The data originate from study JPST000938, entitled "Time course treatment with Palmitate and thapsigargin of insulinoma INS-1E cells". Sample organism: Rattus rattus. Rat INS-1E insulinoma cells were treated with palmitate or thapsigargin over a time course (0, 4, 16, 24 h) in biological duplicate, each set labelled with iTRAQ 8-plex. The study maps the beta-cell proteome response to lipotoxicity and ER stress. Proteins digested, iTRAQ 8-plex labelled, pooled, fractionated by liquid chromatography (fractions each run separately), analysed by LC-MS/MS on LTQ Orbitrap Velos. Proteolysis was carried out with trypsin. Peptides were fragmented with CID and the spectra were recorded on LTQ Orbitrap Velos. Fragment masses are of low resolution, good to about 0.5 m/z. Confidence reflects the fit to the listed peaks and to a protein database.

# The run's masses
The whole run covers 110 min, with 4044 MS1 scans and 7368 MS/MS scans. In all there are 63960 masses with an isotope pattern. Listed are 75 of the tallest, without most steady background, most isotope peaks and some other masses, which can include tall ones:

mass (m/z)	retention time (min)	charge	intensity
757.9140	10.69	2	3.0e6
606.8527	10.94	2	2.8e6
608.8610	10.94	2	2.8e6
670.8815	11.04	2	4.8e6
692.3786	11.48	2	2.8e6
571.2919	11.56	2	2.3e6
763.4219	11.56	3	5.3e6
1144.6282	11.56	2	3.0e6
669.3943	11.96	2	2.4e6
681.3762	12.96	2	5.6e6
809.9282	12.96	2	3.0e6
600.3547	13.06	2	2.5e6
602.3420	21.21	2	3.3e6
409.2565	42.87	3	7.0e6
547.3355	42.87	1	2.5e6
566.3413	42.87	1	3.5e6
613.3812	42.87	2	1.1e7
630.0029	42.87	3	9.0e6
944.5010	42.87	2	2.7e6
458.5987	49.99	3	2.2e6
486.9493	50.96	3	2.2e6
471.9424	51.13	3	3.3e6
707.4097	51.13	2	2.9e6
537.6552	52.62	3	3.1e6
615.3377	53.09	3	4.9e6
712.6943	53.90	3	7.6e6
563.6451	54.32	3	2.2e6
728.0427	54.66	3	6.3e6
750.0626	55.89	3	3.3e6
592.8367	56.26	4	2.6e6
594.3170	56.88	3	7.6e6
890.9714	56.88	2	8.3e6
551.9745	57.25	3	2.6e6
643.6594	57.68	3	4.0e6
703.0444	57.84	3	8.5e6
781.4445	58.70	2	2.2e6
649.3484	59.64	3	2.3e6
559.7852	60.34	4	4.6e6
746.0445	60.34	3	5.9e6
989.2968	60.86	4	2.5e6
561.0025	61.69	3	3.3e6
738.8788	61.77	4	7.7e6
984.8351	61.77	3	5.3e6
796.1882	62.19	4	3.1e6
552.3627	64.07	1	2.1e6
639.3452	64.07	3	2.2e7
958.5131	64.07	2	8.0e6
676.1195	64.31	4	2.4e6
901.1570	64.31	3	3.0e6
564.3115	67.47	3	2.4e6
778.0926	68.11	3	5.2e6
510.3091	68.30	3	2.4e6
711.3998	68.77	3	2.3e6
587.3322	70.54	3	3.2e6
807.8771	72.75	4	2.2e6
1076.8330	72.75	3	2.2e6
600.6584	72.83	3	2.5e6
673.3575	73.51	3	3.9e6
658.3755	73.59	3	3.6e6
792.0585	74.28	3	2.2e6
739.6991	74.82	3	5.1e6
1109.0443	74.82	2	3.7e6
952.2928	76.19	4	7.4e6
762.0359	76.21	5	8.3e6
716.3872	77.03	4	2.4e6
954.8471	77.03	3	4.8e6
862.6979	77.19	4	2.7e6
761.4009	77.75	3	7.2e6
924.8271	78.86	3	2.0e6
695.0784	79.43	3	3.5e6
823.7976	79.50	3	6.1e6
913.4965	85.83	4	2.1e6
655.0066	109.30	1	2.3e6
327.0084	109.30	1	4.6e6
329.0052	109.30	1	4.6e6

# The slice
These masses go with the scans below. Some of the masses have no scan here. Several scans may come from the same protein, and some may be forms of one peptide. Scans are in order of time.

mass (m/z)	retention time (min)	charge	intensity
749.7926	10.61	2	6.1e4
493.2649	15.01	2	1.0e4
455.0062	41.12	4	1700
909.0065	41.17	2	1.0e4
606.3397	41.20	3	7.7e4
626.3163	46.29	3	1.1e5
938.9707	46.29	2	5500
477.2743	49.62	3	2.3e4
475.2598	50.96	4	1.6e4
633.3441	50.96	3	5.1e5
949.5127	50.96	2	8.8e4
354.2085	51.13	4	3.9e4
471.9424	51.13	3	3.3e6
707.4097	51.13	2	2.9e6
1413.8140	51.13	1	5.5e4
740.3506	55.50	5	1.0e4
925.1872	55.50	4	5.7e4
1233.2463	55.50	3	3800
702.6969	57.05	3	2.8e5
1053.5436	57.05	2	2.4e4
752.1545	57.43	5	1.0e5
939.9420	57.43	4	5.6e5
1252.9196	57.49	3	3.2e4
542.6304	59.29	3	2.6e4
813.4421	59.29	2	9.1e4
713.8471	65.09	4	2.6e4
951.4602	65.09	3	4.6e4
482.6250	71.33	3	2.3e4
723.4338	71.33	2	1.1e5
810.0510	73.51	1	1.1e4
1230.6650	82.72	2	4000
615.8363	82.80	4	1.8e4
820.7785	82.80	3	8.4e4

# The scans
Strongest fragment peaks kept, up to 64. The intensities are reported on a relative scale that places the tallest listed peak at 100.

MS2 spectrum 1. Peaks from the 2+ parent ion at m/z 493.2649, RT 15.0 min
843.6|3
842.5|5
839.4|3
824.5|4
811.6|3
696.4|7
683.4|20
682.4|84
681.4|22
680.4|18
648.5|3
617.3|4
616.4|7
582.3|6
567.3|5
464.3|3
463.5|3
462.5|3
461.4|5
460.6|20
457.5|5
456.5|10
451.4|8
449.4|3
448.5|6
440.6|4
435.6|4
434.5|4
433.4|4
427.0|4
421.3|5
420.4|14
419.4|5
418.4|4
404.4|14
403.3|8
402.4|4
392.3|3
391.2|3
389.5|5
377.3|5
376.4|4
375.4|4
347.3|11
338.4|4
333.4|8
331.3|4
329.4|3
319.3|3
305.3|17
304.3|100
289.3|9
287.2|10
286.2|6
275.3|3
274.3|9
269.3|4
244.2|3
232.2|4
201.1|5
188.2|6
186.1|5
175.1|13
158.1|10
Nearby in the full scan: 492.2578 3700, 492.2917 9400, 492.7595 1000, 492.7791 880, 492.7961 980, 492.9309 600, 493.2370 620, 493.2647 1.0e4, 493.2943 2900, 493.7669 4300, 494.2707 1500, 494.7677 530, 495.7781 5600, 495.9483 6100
Matched peaks: nothing assigned
Match: no reliable match

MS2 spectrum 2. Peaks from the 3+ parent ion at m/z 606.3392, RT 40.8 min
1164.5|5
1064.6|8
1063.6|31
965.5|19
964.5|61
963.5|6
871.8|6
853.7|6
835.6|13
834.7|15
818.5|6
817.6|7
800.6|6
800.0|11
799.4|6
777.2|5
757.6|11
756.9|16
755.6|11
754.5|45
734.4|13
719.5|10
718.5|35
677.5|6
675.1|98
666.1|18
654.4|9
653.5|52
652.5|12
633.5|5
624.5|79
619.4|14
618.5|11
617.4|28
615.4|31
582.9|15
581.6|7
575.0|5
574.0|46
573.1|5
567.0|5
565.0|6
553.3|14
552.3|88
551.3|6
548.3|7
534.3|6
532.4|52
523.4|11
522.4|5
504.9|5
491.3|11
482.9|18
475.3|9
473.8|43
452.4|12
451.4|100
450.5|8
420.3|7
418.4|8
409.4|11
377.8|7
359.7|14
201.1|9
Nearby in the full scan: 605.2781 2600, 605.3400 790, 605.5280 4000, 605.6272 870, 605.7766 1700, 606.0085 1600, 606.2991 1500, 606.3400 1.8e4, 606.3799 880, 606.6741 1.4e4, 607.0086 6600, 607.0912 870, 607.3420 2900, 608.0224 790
Matched peaks:
- y1, 451.4
- y2, 552.3
- y3, 653.5
- y4, 754.5
- y4++, 377.8
- y5, 853.7
- b3, 619.4
- b4, 734.4
- b6, 964.5
- b7, 1063.6
- b7++, 532.4
- b8, 1164.5
- b8++, 582.9
- b9++, 633.5
- b5-H2O, 817.6
- b5-H2O++, 409.4
- b6-H2O++, 473.8
- b7-H2O++, 523.4
- b8-H2O++, 574.0
- b9-H2O++, 624.5
- b10-H2O++, 675.1
- b5++ or y5-H2O++, 418.4
- b6++ or y6-H2O++, 482.9
- y1 M+1, 452.4
- y2 M+1, 553.3
- y3 M+1, 654.4
- y4 M+1, 755.6
- b6 M+1, 965.5
- b7 M+1, 1064.6
Match: [iTRAQ8plex]-SNLDTEVTTTK[iTRAQ8plex]
How sure: confident

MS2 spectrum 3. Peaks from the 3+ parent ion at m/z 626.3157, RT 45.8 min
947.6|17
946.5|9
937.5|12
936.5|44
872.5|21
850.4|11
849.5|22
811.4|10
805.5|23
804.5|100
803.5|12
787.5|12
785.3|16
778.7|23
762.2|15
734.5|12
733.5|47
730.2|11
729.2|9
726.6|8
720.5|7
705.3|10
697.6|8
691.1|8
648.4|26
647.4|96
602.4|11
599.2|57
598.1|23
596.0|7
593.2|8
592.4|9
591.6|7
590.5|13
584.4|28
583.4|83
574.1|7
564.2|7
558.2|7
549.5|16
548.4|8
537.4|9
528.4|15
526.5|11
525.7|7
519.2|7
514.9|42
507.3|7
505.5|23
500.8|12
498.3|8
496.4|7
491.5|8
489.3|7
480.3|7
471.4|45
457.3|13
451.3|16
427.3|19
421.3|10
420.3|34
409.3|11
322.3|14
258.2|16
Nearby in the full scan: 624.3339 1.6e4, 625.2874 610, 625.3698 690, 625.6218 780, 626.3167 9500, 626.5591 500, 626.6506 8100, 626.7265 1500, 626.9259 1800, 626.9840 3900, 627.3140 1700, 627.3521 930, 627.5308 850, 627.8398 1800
Matched peaks:
- y2, 322.3
- y3, 451.3
- y5, 647.4
- y7, 849.5
- y8, 936.5
- y9++, 537.4
- b1, 420.3
- b2, 507.3
- b4, 733.5
- b5, 804.5
- b6++, 471.4
- b7++, 514.9
- b12++, 778.7
- y13-H2O++, 720.5
- b2-H2O, 489.3
- b3-H2O, 602.4
- b8-H2O++, 549.5
- a3, 592.4
- b1 M+1, 421.3
- y5 M+1, 648.4
- b4 M+1, 734.5
- b5 M+1, 805.5
- y7 M+1, 850.4
- y8 M+1, 937.5
Match: [iTRAQ8plex]-DSLLAHSSDPVEM[Oxidation]R
How sure: confident

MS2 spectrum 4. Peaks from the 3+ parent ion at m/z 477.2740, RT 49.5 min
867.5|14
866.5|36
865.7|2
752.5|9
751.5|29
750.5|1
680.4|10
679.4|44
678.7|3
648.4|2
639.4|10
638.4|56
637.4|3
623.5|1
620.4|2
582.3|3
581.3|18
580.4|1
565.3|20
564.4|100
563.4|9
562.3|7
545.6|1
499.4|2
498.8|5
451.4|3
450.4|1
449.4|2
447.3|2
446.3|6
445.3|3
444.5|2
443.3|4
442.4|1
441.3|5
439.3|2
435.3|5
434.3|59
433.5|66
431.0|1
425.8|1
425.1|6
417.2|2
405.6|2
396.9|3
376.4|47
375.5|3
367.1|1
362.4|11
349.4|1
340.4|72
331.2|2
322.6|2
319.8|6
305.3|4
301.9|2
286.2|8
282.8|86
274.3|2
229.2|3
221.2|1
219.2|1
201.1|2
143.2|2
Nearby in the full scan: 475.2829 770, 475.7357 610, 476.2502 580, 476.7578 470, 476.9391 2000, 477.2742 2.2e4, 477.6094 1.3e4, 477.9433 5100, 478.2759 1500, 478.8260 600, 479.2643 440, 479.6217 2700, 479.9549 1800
Matched peaks:
- y1, 451.4
- y2, 564.4
- y2++, 282.8
- y3, 679.4
- y3++, 340.4
- y4++, 396.9
- y6++, 498.8
- b2, 581.3
- b3, 638.4
- b4, 751.5
- b4++, 376.4
- b5, 866.5
- b2-H2O, 563.4
- b3-H2O, 620.4
- b5++ or y1-H2O, 433.5
- y2 M+1, 565.3
- b2 M+1, 582.3
- b3 M+1, 639.4
- y3 M+1, 680.4
- b4 M+1, 752.5
- b5 M+1, 867.5
Match: [iTRAQ8plex]-EFGIDP[Oxidation]K[iTRAQ8plex]
How sure: probable

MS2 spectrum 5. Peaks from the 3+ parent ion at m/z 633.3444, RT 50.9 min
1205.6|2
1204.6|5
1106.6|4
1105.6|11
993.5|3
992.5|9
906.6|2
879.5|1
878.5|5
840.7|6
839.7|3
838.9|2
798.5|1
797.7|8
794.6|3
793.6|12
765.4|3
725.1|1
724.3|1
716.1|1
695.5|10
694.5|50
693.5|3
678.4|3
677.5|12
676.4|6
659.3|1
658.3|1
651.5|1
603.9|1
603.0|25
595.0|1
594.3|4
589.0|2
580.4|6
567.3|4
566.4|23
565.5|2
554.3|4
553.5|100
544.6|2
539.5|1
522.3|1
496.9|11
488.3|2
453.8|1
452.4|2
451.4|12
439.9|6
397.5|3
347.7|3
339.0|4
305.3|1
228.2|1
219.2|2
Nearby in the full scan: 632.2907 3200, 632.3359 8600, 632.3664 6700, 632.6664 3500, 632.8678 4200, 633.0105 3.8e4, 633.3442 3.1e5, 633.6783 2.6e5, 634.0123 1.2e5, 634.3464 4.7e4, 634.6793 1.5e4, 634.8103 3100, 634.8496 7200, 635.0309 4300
Matched peaks:
- y1, 451.4
- y2, 566.4
- y3, 694.5
- y3++, 347.7
- y4, 793.6
- y4++, 397.5
- y5, 906.6
- b2, 522.3
- b4, 765.4
- b5, 878.5
- b5++, 439.9
- b6, 992.5
- b6++, 496.9
- b7, 1105.6
- b7++, 553.5
- b8, 1204.6
- b8++, 603.0
- y3-H2O, 676.4
- y3-NH3, 677.5
- y1 M+1, 452.4
- y3-NH3 M+1, 678.4
- y3 M+1, 695.5
- y4 M+1, 794.6
- b5 M+1, 879.5
- b6 M+1, 993.5
- b7 M+1, 1106.6
- b8 M+1, 1205.6
Match: [iTRAQ8plex]-GC[Carbamidomethyl]ENLNLVQDK[iTRAQ8plex]
How sure: confident

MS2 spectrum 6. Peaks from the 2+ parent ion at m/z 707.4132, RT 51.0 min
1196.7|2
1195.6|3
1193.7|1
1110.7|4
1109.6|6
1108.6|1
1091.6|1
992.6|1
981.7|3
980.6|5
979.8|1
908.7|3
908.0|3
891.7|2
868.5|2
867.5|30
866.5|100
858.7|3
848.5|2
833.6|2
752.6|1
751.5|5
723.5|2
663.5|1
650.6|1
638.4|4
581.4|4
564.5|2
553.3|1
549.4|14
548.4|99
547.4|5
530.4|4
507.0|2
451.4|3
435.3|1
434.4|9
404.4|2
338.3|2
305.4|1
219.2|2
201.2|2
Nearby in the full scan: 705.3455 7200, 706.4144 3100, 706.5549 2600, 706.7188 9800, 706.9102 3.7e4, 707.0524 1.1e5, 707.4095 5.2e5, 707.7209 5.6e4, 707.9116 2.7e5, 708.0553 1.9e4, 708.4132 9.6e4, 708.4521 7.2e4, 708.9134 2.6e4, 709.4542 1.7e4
Compared with scan 4, the neutral mass is about 15.99 Da lighter. The peaks in common include that scan's b2, b3, b4, b5 and y1. Moved by the same mass: that scan's y2 to 548.4, y3 to 663.5.
Matched peaks:
- y1, 451.4
- y2, 548.4
- y3, 663.5
- y5, 833.6
- y6, 980.6
- b1, 434.4
- b2, 581.4
- b3, 638.4
- b4, 751.5
- b5, 866.5
- y2-H2O, 530.4
- b5-H2O, 848.5
- b1 M+1, 435.3
- y2 M+1, 549.4
- b4 M+1, 752.6
- b5 M+1, 867.5
- y6 M+1, 981.7
Match: [iTRAQ8plex]-EFGIDPK[iTRAQ8plex]
How sure: confident

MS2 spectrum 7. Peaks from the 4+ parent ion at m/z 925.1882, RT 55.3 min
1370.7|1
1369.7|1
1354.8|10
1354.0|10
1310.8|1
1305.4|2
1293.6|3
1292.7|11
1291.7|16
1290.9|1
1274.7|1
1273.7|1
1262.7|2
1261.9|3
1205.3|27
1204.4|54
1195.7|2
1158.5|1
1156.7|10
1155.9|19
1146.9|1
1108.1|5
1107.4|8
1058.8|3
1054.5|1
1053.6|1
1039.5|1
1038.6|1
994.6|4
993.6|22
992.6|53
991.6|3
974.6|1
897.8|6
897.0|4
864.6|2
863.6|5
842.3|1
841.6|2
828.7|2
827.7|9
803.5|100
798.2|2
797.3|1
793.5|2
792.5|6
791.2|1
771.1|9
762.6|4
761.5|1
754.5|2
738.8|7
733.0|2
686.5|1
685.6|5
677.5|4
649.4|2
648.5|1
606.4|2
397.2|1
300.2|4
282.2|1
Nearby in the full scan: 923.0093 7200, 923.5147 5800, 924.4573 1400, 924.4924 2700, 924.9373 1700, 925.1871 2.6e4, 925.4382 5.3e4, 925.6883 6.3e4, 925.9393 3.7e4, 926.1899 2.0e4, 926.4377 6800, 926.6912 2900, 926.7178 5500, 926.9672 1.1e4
Matched peaks:
- y5++, 300.2
- y12++, 685.6
- y14++, 827.7
- y18++, 1058.8
- y19++, 1107.4
- y20++, 1155.9
- y20+++, 771.1
- y21++, 1204.4
- y23++, 1305.4
- y24++, 1354.0
- b4, 677.5
- b5, 792.5
- b6, 863.6
- b7, 992.6
- b10, 1291.7
- a4, 649.4
- b5 M+1, 793.5
- b6 M+1, 864.6
- b7 M+1, 993.6
- b10 M+1, 1292.7
Match: [iTRAQ8plex]-STLADAEPSDPPPPYSDFHPNNQESTLSHSR
How sure: confident

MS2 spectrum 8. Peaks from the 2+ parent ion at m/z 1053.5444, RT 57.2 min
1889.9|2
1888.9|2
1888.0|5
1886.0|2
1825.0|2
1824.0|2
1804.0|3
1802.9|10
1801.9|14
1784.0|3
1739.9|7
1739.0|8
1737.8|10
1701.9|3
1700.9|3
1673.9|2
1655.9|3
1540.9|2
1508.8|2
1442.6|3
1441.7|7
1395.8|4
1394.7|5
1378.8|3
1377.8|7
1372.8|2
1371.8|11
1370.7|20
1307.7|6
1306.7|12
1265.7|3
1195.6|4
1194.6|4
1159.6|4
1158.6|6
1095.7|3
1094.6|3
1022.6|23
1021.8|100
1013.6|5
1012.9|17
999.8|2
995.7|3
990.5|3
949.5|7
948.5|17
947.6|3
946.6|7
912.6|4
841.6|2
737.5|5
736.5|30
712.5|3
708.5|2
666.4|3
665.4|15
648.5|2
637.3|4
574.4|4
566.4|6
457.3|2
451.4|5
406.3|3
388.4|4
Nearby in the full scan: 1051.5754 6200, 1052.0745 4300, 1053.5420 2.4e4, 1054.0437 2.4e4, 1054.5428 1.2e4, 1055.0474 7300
Matched peaks:
- y1, 451.4
- y4, 841.6
- y5, 912.6
- y7, 1158.6
- y9, 1370.7
- y10, 1441.7
- y11, 1540.9
- y12, 1700.9
- b1, 406.3
- b2, 566.4
- b3, 665.4
- b4, 736.5
- b6, 948.5
- b8, 1194.6
- b9, 1265.7
- b10, 1394.7
- b11, 1508.8
- b12, 1655.9
- a4, 708.5
- b3 M+1, 666.4
- b4 M+1, 737.5
- b6 M+1, 949.5
- y7 M+1, 1159.6
- b8 M+1, 1195.6
- y9 M+1, 1371.8
- b10 M+1, 1395.8
- y10 M+1, 1442.6
- y12 M+1, 1701.9
Match: [iTRAQ8plex]-TC[Carbamidomethyl]VAPDVFAENM[Oxidation]K[iTRAQ8plex]
How sure: confident

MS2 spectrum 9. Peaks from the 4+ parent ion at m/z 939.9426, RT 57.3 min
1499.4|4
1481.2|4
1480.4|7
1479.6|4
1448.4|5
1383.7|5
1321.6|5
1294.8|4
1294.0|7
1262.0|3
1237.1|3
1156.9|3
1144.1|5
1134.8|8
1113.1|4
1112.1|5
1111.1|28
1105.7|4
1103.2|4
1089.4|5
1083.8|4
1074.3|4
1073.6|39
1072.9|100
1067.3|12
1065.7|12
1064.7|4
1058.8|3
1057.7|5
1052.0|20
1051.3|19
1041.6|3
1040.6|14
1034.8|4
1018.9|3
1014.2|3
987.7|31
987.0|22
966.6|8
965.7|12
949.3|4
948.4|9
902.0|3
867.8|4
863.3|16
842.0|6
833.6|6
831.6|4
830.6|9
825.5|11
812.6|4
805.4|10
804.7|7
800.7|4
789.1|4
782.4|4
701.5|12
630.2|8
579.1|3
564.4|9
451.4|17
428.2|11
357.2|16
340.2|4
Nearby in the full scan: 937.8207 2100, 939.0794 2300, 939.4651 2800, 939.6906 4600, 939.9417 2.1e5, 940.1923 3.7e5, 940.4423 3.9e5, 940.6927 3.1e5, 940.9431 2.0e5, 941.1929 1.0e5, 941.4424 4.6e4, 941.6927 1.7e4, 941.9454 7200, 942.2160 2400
Matched peaks:
- y1, 451.4
- y2, 564.4
- y3, 701.5
- y4, 830.6
- y6, 1057.7
- y7, 1156.9
- y7++, 579.1
- y19+++, 825.5
- y20+++, 863.3
- y23+++, 987.0
- y25+++, 1072.9
- b3, 357.2
- b4, 428.2
- b20++, 1144.1
- y4-H2O, 812.6
- y6-NH3, 1040.6
- b3-NH3, 340.2
- y4 M+1, 831.6
- y6-NH3 M+1, 1041.6
- y6 M+1, 1058.8
Match: [Acetyl]-ANEANPC[Carbamidomethyl]PC[Carbamidomethyl]DIGHRLDYGGM[Oxidation]GQEVQVEHIK[iTRAQ8plex]
How sure: confident

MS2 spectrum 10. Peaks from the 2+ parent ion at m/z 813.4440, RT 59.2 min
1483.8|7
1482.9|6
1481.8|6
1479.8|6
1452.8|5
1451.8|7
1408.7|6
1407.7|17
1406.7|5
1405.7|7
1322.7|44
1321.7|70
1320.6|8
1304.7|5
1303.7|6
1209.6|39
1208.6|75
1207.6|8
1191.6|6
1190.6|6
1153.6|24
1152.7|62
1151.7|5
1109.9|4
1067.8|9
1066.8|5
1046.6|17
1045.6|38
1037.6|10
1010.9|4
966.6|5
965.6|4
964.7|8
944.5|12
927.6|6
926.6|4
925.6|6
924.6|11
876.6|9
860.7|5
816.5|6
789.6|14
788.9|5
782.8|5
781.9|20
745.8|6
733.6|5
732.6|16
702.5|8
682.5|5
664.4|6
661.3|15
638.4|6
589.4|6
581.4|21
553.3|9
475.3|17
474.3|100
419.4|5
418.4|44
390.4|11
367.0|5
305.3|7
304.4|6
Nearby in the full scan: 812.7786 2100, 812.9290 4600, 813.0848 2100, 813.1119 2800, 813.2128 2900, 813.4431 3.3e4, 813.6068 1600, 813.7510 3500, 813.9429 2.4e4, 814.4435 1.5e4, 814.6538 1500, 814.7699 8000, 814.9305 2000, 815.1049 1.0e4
Matched peaks:
- y4, 474.3
- y5, 589.4
- y6, 702.5
- y7, 816.5
- y8, 944.5
- y9, 1045.6
- y10, 1208.6
- b1, 418.4
- b2, 581.4
- b3, 682.5
- b5, 924.6
- b6, 1037.6
- b7, 1152.7
- b10, 1451.8
- y8-NH3, 927.6
- y10-H2O, 1190.6
- b3-H2O, 664.4
- a1, 390.4
- a2, 553.3
- b1 M+1, 419.4
- y4 M+1, 475.3
- b5 M+1, 925.6
- y9 M+1, 1046.6
- b7 M+1, 1153.6
- b10 M+1, 1452.8
Match: [iTRAQ8plex]-LYTQNIDGLER
How sure: confident

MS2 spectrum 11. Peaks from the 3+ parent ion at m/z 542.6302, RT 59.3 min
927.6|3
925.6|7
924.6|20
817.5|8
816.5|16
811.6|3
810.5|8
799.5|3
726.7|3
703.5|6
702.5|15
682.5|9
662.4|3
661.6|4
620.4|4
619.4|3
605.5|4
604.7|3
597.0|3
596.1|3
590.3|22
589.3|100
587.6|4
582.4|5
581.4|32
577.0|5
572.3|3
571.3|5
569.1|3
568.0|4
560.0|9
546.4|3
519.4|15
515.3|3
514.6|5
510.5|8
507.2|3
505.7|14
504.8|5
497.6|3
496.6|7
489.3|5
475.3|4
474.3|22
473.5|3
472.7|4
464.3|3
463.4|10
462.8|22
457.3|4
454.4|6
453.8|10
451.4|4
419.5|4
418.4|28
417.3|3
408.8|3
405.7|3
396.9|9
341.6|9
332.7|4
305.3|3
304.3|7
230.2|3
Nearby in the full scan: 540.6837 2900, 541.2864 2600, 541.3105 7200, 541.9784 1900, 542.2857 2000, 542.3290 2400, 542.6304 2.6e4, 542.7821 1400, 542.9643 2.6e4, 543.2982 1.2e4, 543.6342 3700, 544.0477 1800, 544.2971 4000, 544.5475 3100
Same neutral mass as scan 10, at another charge and at about the same time. Recurring here: that scan's b1, b2, b3, b5, y4, y5, y6 and y7.
Matched peaks:
- y2, 304.3
- y3, 417.3
- y4, 474.3
- y5, 589.3
- y6, 702.5
- y7, 816.5
- y7++, 408.8
- b1, 418.4
- b2, 581.4
- b3, 682.5
- b4, 810.5
- b5, 924.6
- b5++, 462.8
- b6++, 519.4
- y4-NH3, 457.3
- b5-H2O++, 453.8
- b6-H2O++, 510.5
- b1 M+1, 419.5
- y4 M+1, 475.3
- b2 M+1, 582.4
- y5 M+1, 590.3
- y6 M+1, 703.5
- b4 M+1, 811.6
- y7 M+1, 817.5
- b5 M+1, 925.6
Match: [iTRAQ8plex]-LYTQNIDGLER
How sure: confident

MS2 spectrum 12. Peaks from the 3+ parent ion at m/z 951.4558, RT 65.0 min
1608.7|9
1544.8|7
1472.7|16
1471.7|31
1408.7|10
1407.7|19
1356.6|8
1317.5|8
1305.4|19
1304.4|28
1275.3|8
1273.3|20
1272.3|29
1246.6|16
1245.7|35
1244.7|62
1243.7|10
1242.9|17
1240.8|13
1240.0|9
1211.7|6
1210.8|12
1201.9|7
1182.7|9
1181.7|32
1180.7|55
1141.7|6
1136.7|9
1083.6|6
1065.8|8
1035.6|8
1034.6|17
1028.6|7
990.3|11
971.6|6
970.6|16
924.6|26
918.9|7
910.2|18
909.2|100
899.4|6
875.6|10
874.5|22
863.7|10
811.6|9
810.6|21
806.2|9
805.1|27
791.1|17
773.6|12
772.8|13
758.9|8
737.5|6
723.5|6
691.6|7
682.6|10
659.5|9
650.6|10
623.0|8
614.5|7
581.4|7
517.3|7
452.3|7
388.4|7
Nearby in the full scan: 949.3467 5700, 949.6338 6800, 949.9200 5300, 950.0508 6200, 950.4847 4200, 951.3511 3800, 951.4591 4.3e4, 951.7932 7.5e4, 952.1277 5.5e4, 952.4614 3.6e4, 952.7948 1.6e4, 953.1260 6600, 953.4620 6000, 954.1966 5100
Matched peaks:
- y8, 874.5
- y9, 1034.6
- y11, 1244.7
- y11++, 623.0
- y12++, 691.6
- y20++, 1065.8
- y22++, 1136.7
- b1, 452.3
- b2, 581.4
- b4, 723.5
- b7, 1028.6
- b8, 1141.7
- b11, 1356.6
- b12, 1471.7
- b13, 1608.7
- b13++, 805.1
- b16++, 990.3
- b22++, 1304.4
- y12-H2O++, 682.6
- y8 M+1, 875.6
- y9 M+1, 1035.6
- y11 M+1, 1245.7
- b12 M+1, 1472.7
Match: [iTRAQ8plex]-M[Oxidation]EAAGFTISGADHPIC[Carbamidomethyl]PVM[Oxidation]LGDAR
How sure: confident

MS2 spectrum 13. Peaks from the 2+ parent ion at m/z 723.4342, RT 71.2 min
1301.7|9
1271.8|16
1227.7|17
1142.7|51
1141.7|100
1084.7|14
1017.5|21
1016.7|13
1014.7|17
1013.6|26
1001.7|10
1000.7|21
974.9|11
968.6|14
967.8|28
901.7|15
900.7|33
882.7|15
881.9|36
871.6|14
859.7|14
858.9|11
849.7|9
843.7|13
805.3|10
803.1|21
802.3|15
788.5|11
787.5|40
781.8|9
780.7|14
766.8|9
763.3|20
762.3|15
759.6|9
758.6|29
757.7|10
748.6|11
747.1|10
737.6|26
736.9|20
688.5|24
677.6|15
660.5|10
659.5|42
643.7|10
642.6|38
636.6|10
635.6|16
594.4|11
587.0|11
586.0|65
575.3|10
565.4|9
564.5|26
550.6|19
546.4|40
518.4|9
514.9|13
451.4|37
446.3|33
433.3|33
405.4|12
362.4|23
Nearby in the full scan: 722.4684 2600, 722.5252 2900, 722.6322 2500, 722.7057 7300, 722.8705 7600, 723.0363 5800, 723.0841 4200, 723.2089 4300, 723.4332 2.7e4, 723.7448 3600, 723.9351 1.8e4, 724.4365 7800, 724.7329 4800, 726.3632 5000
Matched peaks:
- y4, 446.3
- y5, 575.3
- y6, 688.5
- y7, 787.5
- y8, 900.7
- y9, 1013.6
- y10, 1084.7
- b1, 362.4
- b2, 433.3
- b3, 546.4
- b4, 659.5
- b5, 758.6
- b6, 871.6
- b7, 1000.7
- b10, 1271.8
- a2, 405.4
- a3, 518.4
- b4 M+1, 660.5
- b5 M+1, 759.6
- y7 M+1, 788.5
- y8 M+1, 901.7
- b7 M+1, 1001.7
- y9 M+1, 1014.7
Match: [iTRAQ8plex]-GALIVLEGVDR
How sure: confident

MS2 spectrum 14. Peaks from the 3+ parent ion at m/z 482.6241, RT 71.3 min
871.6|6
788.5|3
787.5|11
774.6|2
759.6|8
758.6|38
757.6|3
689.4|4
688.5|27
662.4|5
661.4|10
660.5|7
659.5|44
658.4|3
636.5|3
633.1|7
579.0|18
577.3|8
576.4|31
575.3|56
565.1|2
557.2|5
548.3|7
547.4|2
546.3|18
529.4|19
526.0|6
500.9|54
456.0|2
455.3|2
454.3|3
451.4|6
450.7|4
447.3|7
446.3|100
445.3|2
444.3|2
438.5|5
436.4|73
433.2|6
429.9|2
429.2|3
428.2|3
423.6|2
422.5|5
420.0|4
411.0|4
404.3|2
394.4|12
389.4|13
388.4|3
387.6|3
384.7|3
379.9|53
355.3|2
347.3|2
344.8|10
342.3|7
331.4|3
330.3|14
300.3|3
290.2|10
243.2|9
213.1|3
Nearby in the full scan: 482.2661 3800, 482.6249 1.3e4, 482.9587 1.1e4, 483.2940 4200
Same neutral mass as scan 13, in a different charge state and at about the same time. The peaks in common include scan 13's b3, b4, b5, b6, y4, y5, y6 and y7.
Matched peaks:
- y2, 290.2
- y3, 389.4
- y4, 446.3
- y5, 575.3
- y6, 688.5
- y6++, 344.8
- y7, 787.5
- y7++, 394.4
- b3, 546.3
- b4, 659.5
- b4++, 330.3
- b5, 758.6
- b5++, 379.9
- b6, 871.6
- b6++, 436.4
- b7++, 500.9
- b8++, 529.4
- b9++, 579.0
- y4-H2O, 428.2
- y4-NH3, 429.2
- y4 M+1, 447.3
- b3 M+1, 547.4
- b4 M+1, 660.5
- y6 M+1, 689.4
- b5 M+1, 759.6
- y7 M+1, 788.5
Match: [iTRAQ8plex]-GALIVLEGVDR
How sure: confident

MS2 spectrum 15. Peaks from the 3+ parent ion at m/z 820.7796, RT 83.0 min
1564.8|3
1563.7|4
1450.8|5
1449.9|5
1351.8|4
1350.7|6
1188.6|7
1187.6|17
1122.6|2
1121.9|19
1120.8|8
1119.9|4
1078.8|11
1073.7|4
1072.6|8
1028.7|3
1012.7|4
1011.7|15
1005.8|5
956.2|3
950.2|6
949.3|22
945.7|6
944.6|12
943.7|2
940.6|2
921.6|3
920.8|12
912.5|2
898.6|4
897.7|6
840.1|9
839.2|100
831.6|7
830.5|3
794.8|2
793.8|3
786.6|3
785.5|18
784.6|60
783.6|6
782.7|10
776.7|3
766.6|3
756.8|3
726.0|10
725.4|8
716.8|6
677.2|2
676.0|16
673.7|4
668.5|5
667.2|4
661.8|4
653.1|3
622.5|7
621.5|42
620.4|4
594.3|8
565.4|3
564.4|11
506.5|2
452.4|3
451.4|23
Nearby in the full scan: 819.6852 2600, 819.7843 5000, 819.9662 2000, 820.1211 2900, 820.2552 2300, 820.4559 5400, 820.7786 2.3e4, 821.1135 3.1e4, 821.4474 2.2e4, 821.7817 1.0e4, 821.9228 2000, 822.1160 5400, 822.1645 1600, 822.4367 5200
Matched peaks:
- y1, 451.4
- y2, 564.4
- y3, 621.5
- y4, 784.6
- y6, 1011.7
- y6++, 506.5
- b3, 668.5
- b4, 831.6
- b5, 944.6
- b6, 1072.6
- b7, 1187.6
- b8, 1350.7
- b8++, 676.0
- b9, 1449.9
- b9++, 725.4
- b10, 1563.7
- b10++, 782.7
- b11++, 839.2
- b12++, 920.8
- b13++, 949.3
- b14++, 1005.8
- y1 M+1, 452.4
- y2 M+1, 565.4
- y3 M+1, 622.5
- y4 M+1, 785.5
- b5 M+1, 945.7
- y6 M+1, 1012.7
- b6 M+1, 1073.7
- b7 M+1, 1188.6
- b8 M+1, 1351.8
- b9 M+1, 1450.8
- b10 M+1, 1564.8
Match: [iTRAQ8plex]-SFEYIQDYVNIYGLK[iTRAQ8plex]
How sure: confident

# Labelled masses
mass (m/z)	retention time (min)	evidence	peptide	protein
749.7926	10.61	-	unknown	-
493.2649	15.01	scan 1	unknown	-
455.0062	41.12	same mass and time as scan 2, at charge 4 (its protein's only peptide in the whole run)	[iTRAQ8plex]-SNLDTEVTTTK[iTRAQ8plex]	Birc6 (rests on one peptide)
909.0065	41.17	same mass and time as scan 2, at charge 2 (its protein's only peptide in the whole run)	[iTRAQ8plex]-SNLDTEVTTTK[iTRAQ8plex]	Birc6 (rests on one peptide)
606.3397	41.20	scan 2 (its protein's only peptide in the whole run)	[iTRAQ8plex]-SNLDTEVTTTK[iTRAQ8plex]	Birc6 (rests on one peptide)
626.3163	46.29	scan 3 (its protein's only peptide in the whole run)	[iTRAQ8plex]-DSLLAHSSDPVEM[Oxidation]R	Receptor-type tyrosine-protein phosphatase F (Q4JFC6) (rests on one peptide)
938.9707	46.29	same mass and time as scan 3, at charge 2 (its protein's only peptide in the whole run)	[iTRAQ8plex]-DSLLAHSSDPVEM[Oxidation]R	Receptor-type tyrosine-protein phosphatase F (Q4JFC6) (rests on one peptide)
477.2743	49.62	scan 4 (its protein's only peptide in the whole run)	[iTRAQ8plex]-EFGIDP[Oxidation]K[iTRAQ8plex]	Gpi (rests on one peptide)
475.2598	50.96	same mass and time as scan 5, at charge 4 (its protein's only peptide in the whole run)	[iTRAQ8plex]-GC[Carbamidomethyl]ENLNLVQDK[iTRAQ8plex]	Nufip2 (rests on one peptide)
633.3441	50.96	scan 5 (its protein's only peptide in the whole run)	[iTRAQ8plex]-GC[Carbamidomethyl]ENLNLVQDK[iTRAQ8plex]	Nufip2 (rests on one peptide)
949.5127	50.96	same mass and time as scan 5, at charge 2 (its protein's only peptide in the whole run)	[iTRAQ8plex]-GC[Carbamidomethyl]ENLNLVQDK[iTRAQ8plex]	Nufip2 (rests on one peptide)
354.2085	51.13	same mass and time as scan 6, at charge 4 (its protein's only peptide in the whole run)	[iTRAQ8plex]-EFGIDPK[iTRAQ8plex]	Gpi (rests on one peptide)
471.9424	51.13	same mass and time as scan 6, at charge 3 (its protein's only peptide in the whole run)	[iTRAQ8plex]-EFGIDPK[iTRAQ8plex]	Gpi (rests on one peptide)
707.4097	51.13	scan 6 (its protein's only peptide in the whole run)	[iTRAQ8plex]-EFGIDPK[iTRAQ8plex]	Gpi (rests on one peptide)
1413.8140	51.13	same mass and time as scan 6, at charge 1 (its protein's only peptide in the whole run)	[iTRAQ8plex]-EFGIDPK[iTRAQ8plex]	Gpi (rests on one peptide)
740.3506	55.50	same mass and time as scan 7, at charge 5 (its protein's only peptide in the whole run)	[iTRAQ8plex]-STLADAEPSDPPPPYSDFHPNNQESTLSHSR	Abraxas2 (rests on one peptide)
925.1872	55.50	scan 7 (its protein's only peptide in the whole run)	[iTRAQ8plex]-STLADAEPSDPPPPYSDFHPNNQESTLSHSR	Abraxas2 (rests on one peptide)
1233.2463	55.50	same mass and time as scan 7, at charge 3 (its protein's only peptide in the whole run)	[iTRAQ8plex]-STLADAEPSDPPPPYSDFHPNNQESTLSHSR	Abraxas2 (rests on one peptide)
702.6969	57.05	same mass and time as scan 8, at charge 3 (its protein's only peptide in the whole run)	[iTRAQ8plex]-TC[Carbamidomethyl]VAPDVFAENM[Oxidation]K[iTRAQ8plex]	Hmgcs1 (rests on one peptide)
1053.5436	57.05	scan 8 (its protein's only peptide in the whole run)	[iTRAQ8plex]-TC[Carbamidomethyl]VAPDVFAENM[Oxidation]K[iTRAQ8plex]	Hmgcs1 (rests on one peptide)
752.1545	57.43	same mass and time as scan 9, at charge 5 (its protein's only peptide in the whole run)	[Acetyl]-ANEANPC[Carbamidomethyl]PC[Carbamidomethyl]DIGHRLDYGGM[Oxidation]GQEVQVEHIK[iTRAQ8plex]	Cmbl (rests on one peptide)
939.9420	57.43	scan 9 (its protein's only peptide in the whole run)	[Acetyl]-ANEANPC[Carbamidomethyl]PC[Carbamidomethyl]DIGHRLDYGGM[Oxidation]GQEVQVEHIK[iTRAQ8plex]	Cmbl (rests on one peptide)
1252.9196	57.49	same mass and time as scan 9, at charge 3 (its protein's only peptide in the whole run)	[Acetyl]-ANEANPC[Carbamidomethyl]PC[Carbamidomethyl]DIGHRLDYGGM[Oxidation]GQEVQVEHIK[iTRAQ8plex]	Cmbl (rests on one peptide)
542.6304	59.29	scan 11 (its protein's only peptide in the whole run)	[iTRAQ8plex]-LYTQNIDGLER	Sirt3 (rests on one peptide)
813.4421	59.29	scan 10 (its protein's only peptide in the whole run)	[iTRAQ8plex]-LYTQNIDGLER	Sirt3 (rests on one peptide)
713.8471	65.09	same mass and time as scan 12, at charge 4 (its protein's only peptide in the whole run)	[iTRAQ8plex]-M[Oxidation]EAAGFTISGADHPIC[Carbamidomethyl]PVM[Oxidation]LGDAR	Gcat (rests on one peptide)
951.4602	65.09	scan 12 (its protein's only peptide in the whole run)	[iTRAQ8plex]-M[Oxidation]EAAGFTISGADHPIC[Carbamidomethyl]PVM[Oxidation]LGDAR	Gcat (rests on one peptide)
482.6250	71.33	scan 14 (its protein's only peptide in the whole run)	[iTRAQ8plex]-GALIVLEGVDR	Dtymk (rests on one peptide)
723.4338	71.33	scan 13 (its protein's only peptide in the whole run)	[iTRAQ8plex]-GALIVLEGVDR	Dtymk (rests on one peptide)
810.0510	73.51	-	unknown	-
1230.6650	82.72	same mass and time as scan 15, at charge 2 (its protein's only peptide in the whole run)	[iTRAQ8plex]-SFEYIQDYVNIYGLK[iTRAQ8plex]	Washc5 (rests on one peptide)
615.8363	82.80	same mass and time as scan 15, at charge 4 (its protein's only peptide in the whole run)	[iTRAQ8plex]-SFEYIQDYVNIYGLK[iTRAQ8plex]	Washc5 (rests on one peptide)
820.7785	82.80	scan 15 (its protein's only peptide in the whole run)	[iTRAQ8plex]-SFEYIQDYVNIYGLK[iTRAQ8plex]	Washc5 (rests on one peptide)